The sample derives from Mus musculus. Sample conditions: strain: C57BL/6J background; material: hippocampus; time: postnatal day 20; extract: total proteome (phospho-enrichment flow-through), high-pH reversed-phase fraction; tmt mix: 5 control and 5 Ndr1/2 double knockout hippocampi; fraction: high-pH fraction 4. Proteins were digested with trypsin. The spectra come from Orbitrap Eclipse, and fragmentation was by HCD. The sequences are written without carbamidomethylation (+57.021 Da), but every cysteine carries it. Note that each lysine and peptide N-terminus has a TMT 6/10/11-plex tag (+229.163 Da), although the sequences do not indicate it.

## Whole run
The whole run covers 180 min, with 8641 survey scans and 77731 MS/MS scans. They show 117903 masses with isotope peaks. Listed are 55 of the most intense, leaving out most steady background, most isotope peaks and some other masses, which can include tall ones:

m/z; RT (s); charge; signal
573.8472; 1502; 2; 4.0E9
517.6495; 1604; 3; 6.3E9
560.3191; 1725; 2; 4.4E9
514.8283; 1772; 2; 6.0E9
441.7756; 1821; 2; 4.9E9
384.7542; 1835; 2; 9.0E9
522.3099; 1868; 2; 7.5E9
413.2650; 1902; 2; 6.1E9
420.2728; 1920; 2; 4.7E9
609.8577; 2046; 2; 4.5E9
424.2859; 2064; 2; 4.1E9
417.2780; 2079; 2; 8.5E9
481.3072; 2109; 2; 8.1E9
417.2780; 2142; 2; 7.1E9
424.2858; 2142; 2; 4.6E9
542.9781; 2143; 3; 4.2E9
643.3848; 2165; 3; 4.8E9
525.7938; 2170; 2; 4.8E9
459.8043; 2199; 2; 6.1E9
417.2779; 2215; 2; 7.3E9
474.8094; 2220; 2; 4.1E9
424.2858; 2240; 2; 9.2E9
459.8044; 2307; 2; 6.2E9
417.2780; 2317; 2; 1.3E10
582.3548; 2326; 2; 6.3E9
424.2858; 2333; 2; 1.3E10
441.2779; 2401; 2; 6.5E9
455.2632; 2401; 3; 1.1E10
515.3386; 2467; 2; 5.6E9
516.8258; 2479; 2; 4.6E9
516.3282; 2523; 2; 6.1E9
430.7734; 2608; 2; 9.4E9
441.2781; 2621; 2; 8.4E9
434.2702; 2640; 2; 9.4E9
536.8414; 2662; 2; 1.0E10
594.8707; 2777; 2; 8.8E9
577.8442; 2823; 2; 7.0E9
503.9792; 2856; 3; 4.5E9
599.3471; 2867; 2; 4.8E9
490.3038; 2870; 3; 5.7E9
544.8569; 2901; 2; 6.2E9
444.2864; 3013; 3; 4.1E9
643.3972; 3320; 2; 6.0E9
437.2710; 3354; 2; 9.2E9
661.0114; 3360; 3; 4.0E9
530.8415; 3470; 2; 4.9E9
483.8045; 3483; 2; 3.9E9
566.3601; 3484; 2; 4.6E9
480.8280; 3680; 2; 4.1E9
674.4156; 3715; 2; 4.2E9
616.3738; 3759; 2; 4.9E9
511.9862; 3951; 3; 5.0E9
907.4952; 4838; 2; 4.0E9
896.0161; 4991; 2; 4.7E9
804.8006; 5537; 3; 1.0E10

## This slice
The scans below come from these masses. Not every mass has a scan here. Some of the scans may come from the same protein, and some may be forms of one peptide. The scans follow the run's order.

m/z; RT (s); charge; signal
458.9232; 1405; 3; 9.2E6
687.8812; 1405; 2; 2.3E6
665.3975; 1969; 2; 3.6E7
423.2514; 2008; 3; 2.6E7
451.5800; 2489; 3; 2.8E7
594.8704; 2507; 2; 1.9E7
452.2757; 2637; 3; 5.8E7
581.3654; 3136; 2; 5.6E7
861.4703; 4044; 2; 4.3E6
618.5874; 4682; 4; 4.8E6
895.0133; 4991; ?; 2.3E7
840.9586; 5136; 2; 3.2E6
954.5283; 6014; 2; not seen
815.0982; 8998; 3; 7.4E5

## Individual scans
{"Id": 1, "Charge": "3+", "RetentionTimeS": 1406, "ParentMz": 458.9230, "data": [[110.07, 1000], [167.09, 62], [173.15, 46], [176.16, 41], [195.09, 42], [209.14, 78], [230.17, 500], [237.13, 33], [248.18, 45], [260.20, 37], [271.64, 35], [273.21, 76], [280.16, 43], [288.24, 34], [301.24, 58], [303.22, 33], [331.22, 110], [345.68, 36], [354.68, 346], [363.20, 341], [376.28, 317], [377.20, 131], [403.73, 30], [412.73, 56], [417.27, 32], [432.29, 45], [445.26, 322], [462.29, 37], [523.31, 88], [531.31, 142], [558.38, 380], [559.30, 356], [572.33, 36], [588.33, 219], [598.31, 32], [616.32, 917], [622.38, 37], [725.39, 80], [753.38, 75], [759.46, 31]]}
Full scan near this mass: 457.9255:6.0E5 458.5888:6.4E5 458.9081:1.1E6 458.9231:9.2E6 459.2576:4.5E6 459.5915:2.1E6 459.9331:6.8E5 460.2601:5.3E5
Matched peaks:
| m/z | ion |
|---|---|
| 376.28 | y1 +K |
| 523.31 | y2 +M(ox) |
| 622.38 | y3 +V |
| 331.22 | b1 +T |
| 445.26 | b2 +N |
| 559.30 | b3 +N |
| 616.32 | b4 +G |
| 753.38 | b5 +H |
| 377.20 | b5 2+ |
| 558.38 | y3-CH4SO |
| 598.31 | b4-H2O |
| 303.22 | a1 |
| 417.27 | a2 |
| 531.31 | a3 |
| 588.33 | a4 |
| 725.39 | a5 |
| 167.09 | int(GH-CO) |
| 195.09 | int(GH) |
| 209.14 | int(HV-CO) |
| 237.13 | int(HV) |
| 110.07 | imm. H |
| 230.17 | intact tag |
Best candidate: TNNGHVM(ox)K - 99%

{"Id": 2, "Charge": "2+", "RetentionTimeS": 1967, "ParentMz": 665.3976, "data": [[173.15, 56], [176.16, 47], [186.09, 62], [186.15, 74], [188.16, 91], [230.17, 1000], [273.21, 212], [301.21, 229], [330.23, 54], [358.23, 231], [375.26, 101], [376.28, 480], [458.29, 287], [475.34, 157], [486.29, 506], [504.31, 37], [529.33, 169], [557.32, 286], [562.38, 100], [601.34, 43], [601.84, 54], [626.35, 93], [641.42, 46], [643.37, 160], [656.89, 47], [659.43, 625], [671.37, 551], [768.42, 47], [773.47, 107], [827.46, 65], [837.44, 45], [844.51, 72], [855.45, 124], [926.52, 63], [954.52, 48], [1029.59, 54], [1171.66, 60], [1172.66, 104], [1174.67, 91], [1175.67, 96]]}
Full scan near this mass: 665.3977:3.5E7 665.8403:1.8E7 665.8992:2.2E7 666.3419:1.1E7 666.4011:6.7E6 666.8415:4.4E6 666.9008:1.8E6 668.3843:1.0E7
Matched peaks:
| m/z | ion |
|---|---|
| 376.28 | y1 +K |
| 475.34 | y2 +V |
| 562.38 | y3 +S |
| 659.43 | y4 +P |
| 773.47 | y5 +N |
| 844.51 | y6 +A |
| 1029.59 | y8 +GQ |
| 301.21 | b1 +A |
| 358.23 | b2 +G |
| 486.29 | b3 +Q |
| 557.32 | b4 +A |
| 671.37 | b5 +N |
| 768.42 | b6 +P |
| 855.45 | b7 +S |
| 954.52 | b8 +V |
| 641.42 | y4-H2O |
| 837.44 | b7-H2O |
| 273.21 | a1 |
| 330.23 | a2 |
| 458.29 | a3 |
| 529.33 | a4 |
| 643.37 | a5 |
| 827.46 | a7 |
| 926.52 | a8 |
| 656.89 | prec-NH3 2+ |
| 186.09 | int(GQ) |
| 230.17 | intact tag |
Best candidate: AGQANPSVK - 99%

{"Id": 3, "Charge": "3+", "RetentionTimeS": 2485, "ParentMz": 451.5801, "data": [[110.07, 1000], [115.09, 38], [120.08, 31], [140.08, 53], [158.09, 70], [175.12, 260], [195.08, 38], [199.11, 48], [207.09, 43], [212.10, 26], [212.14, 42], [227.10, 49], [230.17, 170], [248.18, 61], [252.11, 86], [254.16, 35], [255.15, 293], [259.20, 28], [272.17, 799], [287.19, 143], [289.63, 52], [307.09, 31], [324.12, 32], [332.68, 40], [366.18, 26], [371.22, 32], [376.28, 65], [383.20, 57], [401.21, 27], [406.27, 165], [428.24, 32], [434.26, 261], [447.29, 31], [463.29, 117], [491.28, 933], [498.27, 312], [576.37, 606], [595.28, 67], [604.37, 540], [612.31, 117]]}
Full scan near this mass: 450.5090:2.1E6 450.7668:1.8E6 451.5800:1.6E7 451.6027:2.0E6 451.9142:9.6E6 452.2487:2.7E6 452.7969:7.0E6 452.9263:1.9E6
Matched peaks:
| m/z | ion |
|---|---|
| 175.12 | y1 +R |
| 272.17 | y2 +P |
| 401.21 | y3 +E |
| 498.27 | y4 +P |
| 612.31 | y5 +N |
| 287.19 | b1 +G |
| 434.26 | b2 +F |
| 491.28 | b3 +G |
| 604.37 | b4 +L |
| 371.22 | b5 2+ +H |
| 428.24 | b6 2+ +N |
| 158.09 | y1-NH3 |
| 254.16 | y2-H2O |
| 255.15 | y2-NH3 |
| 383.20 | y3-H2O |
| 595.28 | y5-NH3 |
| 259.20 | a1 |
| 406.27 | a2 |
| 463.29 | a3 |
| 576.37 | a4 |
| 199.11 | int(PE-CO) |
| 212.10 | int(NP) |
| 227.10 | int(PE) |
| 252.11 | int(HN) |
| 110.07 | imm. H |
| 120.08 | imm. F |
| 230.17 | intact tag |
Best candidate: GFGLHNPEPR - 99%

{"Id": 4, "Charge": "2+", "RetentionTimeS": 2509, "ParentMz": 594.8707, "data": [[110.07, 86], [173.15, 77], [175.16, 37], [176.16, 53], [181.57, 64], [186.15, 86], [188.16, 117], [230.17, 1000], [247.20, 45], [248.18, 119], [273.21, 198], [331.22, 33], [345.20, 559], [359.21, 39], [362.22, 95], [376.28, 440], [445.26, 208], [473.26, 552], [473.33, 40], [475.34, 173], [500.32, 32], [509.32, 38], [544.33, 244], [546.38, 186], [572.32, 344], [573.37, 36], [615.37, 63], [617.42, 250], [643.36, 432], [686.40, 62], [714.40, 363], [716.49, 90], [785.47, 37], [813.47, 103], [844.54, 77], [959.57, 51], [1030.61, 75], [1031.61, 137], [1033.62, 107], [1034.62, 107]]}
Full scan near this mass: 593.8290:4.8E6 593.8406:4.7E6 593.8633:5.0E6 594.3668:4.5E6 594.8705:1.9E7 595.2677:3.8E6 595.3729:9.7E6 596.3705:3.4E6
Matched peaks:
| m/z | ion |
|---|---|
| 376.28 | y1 +K |
| 475.34 | y2 +V |
| 546.38 | y3 +A |
| 617.42 | y4 +A |
| 716.49 | y5 +V |
| 844.54 | y6 +Q |
| 345.20 | b1 +D |
| 473.26 | b2 +Q |
| 572.32 | b3 +V |
| 643.36 | b4 +A |
| 714.40 | b5 +A |
| 813.47 | b6 +V |
| 445.26 | a2 |
| 544.33 | a3 |
| 615.37 | a4 |
| 686.40 | a5 |
| 785.47 | a6 |
| 230.17 | intact tag |
Best candidate: DQVAAVK - 99%

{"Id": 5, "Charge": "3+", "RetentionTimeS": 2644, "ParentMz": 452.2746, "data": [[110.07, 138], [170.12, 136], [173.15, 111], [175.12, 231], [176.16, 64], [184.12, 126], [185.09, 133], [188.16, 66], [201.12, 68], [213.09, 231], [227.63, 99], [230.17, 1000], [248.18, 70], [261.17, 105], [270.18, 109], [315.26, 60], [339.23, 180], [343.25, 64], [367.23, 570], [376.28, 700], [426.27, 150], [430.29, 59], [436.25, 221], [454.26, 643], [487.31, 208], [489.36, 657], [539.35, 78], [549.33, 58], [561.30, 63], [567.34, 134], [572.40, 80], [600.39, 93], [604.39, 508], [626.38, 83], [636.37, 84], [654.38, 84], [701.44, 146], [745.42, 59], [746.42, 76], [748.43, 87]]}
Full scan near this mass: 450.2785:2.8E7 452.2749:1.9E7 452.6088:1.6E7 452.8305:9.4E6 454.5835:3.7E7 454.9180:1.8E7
Matched peaks:
| m/z | ion |
|---|---|
| 376.28 | y1 +K |
| 489.36 | y2 +L |
| 604.39 | y3 +D |
| 701.44 | y4 +P |
| 367.23 | b1 +H |
| 184.12 | b1 2+ |
| 454.26 | b2 +S |
| 227.63 | b2 2+ |
| 567.34 | b3 +L |
| 654.38 | b4 +S |
| 436.25 | b2-H2O |
| 549.33 | b3-H2O |
| 636.37 | b4-H2O |
| 339.23 | a1 |
| 426.27 | a2 |
| 539.35 | a3 |
| 626.38 | a4 |
| 185.09 | int(SP) |
| 201.12 | int(SL) |
| 213.09 | int(PD) |
| 110.07 | imm. H |
| 230.17 | intact tag |
Best candidate: HSLSPDLK - 99%

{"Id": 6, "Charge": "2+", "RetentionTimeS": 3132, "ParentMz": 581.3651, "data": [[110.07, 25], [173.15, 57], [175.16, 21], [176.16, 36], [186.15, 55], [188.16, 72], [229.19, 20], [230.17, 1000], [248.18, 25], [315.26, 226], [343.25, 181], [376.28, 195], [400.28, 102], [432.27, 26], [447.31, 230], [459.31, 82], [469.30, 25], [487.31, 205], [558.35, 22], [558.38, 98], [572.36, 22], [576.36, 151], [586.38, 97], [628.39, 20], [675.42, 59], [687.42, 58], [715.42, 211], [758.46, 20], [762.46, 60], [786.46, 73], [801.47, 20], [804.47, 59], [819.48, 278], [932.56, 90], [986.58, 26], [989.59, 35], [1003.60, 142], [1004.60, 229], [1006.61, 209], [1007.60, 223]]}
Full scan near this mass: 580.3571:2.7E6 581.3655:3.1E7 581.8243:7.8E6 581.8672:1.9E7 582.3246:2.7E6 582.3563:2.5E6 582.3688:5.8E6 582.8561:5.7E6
Matched peaks:
| m/z | ion |
|---|---|
| 376.28 | y1 +K |
| 447.31 | y2 +A |
| 576.36 | y3 +E |
| 675.42 | y4 +V |
| 762.46 | y5 +S |
| 819.48 | y6 +G |
| 343.25 | b1 +I |
| 400.28 | b2 +G |
| 487.31 | b3 +S |
| 586.38 | b4 +V |
| 715.42 | b5 +E |
| 786.46 | b6 +A |
| 558.35 | y3-H2O |
| 801.47 | y6-H2O |
| 469.30 | b3-H2O |
| 315.26 | a1 |
| 459.31 | a3 |
| 558.38 | a4 |
| 687.42 | a5 |
| 758.46 | a6 |
| 572.36 | prec-H2O 2+ |
| 230.17 | intact tag |
Best candidate: IGSVEAK - 99%

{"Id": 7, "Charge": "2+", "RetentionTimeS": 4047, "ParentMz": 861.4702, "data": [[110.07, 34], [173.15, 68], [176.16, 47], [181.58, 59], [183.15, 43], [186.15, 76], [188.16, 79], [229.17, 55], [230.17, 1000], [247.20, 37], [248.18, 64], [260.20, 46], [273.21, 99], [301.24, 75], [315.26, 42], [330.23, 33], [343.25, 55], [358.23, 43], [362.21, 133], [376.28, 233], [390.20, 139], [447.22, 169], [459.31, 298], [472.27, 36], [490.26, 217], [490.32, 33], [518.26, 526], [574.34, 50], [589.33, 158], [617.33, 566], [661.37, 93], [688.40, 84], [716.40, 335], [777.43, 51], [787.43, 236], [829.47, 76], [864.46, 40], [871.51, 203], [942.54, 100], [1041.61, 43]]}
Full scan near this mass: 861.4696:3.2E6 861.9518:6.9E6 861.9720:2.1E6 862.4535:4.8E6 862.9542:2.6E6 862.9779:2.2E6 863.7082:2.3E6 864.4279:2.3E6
Matched peaks:
| m/z | ion |
|---|---|
| 376.28 | y1 +K |
| 390.20 | b1 +C |
| 447.22 | b2 +G |
| 518.26 | b3 +A |
| 617.33 | b4 +V |
| 716.40 | b5 +V |
| 787.43 | b6 +A |
| 459.31 | y2-CH4SO |
| 574.34 | y3-CH4SO |
| 661.37 | y4-CH4SO |
| 871.51 | y6-CH4SO |
| 942.54 | y7-CH4SO |
| 1041.61 | y8-CH4SO |
| 362.21 | a1 |
| 490.26 | a3 |
| 589.33 | a4 |
| 688.40 | a5 |
| 829.47 | prec-CH4SO 2+ |
| 230.17 | intact tag |
Best candidate: CGAVVAPISDM(ox)K - 99%

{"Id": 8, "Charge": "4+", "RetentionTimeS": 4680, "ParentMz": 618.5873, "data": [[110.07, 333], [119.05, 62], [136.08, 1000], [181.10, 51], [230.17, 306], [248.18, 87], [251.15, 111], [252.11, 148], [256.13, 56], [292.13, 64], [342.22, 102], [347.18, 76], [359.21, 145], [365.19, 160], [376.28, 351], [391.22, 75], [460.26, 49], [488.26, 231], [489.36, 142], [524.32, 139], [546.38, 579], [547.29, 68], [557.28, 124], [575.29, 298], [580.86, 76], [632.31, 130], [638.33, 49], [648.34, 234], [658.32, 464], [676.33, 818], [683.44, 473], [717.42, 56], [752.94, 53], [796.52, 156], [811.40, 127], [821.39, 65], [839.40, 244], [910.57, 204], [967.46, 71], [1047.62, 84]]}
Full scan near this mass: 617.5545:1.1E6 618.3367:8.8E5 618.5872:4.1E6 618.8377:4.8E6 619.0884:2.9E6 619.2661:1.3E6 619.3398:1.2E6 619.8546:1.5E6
Matched peaks:
| m/z | ion |
|---|---|
| 376.28 | y1 +K |
| 489.36 | y2 +L |
| 546.38 | y3 +G |
| 683.44 | y4 +H |
| 342.22 | y4 2+ |
| 796.52 | y5 +I |
| 910.57 | y6 +N |
| 1047.62 | y7 +H |
| 524.32 | y7 2+ |
| 580.86 | y8 2+ +L |
| 717.42 | y11 2+ +SSV |
| 752.94 | y12 2+ +A |
| 359.21 | b1 +E |
| 488.26 | b2 +E |
| 575.29 | b3 +S |
| 676.33 | b4 +T |
| 839.40 | b5 +Y |
| 967.46 | b6 +Q |
| 557.28 | b3-H2O |
| 658.32 | b4-H2O |
| 821.39 | b5-H2O |
| 460.26 | a2 |
| 547.29 | a3 |
| 648.34 | a4 |
| 811.40 | a5 |
| 251.15 | int(LH) |
| 252.11 | int(HN) |
| 292.13 | int(YQ) |
| 365.19 | int(LHN) |
| 110.07 | imm. H |
| 136.08 | imm. Y |
| 230.17 | intact tag |
Best candidate: EESTYQASSVLHNIHGLK - 99%

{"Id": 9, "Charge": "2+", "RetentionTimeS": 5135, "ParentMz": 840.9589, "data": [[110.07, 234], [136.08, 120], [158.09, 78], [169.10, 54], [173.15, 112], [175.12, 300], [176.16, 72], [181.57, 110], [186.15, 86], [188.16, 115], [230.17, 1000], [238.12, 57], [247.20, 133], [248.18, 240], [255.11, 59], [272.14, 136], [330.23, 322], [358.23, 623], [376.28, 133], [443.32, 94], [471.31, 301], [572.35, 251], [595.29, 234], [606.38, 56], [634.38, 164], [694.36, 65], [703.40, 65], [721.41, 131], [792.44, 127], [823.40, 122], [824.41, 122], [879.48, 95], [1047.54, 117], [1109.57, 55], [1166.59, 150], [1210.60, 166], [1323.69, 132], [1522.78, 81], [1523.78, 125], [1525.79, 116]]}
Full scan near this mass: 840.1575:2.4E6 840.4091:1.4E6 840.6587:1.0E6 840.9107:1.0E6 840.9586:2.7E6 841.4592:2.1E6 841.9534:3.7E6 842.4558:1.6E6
Matched peaks:
| m/z | ion |
|---|---|
| 175.12 | y1 +R |
| 572.35 | y5 |
| 1047.54 | y10 |
| 1210.60 | y11 +Y |
| 1323.69 | y12 +L |
| 358.23 | b1 +Q |
| 471.31 | b2 +L |
| 634.38 | b3 +Y |
| 721.41 | b4 +S |
| 792.44 | b5 +A |
| 879.48 | b6 +S |
| 1109.57 | b8 +TE |
| 1166.59 | b9 +G |
| 158.09 | y1-NH3 |
| 272.14 | y2-NH3 |
| 703.40 | b4-H2O |
| 330.23 | a1 |
| 443.32 | a2 |
| 606.38 | a3 |
| 136.08 | imm. Y |
| 230.17 | intact tag |
Best candidate: QLYSASTEGLLNR - 99%

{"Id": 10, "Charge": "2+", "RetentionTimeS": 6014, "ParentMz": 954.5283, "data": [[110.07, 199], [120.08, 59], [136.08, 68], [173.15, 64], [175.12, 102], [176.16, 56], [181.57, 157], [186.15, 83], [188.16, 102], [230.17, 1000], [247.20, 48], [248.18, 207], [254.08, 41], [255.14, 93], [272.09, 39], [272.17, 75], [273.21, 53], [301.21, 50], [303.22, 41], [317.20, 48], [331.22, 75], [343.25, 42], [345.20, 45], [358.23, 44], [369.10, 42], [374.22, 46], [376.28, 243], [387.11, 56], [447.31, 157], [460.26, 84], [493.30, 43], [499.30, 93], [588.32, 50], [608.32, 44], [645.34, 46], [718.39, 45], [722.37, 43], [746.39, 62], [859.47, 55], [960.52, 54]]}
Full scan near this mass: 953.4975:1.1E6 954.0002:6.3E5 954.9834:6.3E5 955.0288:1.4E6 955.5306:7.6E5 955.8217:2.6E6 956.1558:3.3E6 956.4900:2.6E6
Matched peaks:
| m/z | ion |
|---|---|
| 376.28 | y1 +K |
| 447.31 | y2 +A |
| 722.37 | y4 +CD |
| 331.22 | b1 +T |
| 460.26 | b2 +E |
| 588.32 | b3 +Q |
| 645.34 | b4 +G |
| 746.39 | b5 +T |
| 859.47 | b6 +L |
| 960.52 | b7 +T |
| 303.22 | a1 |
| 718.39 | a5 |
| 230.17 | intact tag |
Best candidate: TEQGTLTLLCDAK - 99%

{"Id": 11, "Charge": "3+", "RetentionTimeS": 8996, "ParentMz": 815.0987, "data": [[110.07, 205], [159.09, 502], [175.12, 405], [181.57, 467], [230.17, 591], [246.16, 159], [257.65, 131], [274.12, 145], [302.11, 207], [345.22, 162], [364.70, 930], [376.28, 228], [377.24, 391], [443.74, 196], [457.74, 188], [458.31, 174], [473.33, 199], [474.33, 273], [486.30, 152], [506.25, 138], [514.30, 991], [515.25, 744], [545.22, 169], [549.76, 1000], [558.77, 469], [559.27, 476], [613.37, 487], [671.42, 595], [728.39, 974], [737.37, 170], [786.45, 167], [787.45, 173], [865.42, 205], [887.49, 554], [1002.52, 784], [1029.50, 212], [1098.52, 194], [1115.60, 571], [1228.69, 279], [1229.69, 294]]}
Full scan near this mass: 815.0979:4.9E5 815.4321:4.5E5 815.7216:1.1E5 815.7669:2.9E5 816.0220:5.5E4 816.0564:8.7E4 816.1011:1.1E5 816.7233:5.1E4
Matched peaks:
| m/z | ion |
|---|---|
| 175.12 | y1 +R |
| 246.16 | y2 +A |
| 345.22 | y3 +V |
| 458.31 | y4 +I |
| 671.42 | y6 +NV |
| 786.45 | y7 +D |
| 887.49 | y8 +T |
| 1002.52 | y9 +D |
| 1115.60 | y10 +I |
| 1228.69 | y11 +L |
| 377.24 | b1 +F |
| 514.30 | b2 +H |
| 257.65 | b2 2+ |
| 613.37 | b3 +V |
| 728.39 | b4 +D |
| 364.70 | b4 2+ |
| 457.74 | b5 2+ +W |
| 1029.50 | b6 +D |
| 515.25 | b6 2+ |
| 558.77 | b7 2+ +S |
| 506.25 | b6-H2O 2+ |
| 1098.52 | b7-H2O |
| 549.76 | b7-H2O 2+ |
| 486.30 | a2 |
| 274.12 | int(DW-CO) |
| 302.11 | int(DW) |
| 110.07 | imm. H |
| 159.09 | imm. W |
| 230.17 | intact tag |
| 559.27 | b7 2+ M+1 |
| 1229.69 | y11 M+1 |
Best candidate: FHVDWDSVLIDTDNVIVAR - 99%

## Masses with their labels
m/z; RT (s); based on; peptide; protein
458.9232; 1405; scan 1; TNNGHVM(ox)K; Dpp10
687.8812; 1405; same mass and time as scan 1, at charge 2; TNNGHVM(ox)K; Dpp10
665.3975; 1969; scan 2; AGQANPSVK; Dpp10
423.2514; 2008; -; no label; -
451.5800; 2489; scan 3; GFGLHNPEPR; Dpp10
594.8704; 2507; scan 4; DQVAAVK; Dpp10
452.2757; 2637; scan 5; HSLSPDLK; Dpp10
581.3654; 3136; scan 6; IGSVEAK; Dpp10
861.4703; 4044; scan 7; CGAVVAPISDM(ox)K; Dpp10
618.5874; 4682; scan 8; EESTYQASSVLHNIHGLK; Dpp10
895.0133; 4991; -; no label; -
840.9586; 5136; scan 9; QLYSASTEGLLNR; Dpp10
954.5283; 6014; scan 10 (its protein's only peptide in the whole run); TEQGTLTLLCDAK; Elp6 (rests on one peptide)
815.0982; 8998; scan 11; FHVDWDSVLIDTDNVIVAR; Dpp10

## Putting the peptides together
- Scans 1, 2, 3, 4, 5, 6, 7, 8, 9 and 11: 10 peptides of Inactive dipeptidyl peptidase 10 (Dpp10, Q6NXK7). These scans cover residues 79-88, 99-106, 131-138, 286-294, 452-464, 581-599, 620-633, 671-682 and 699-716 of its 797 residues.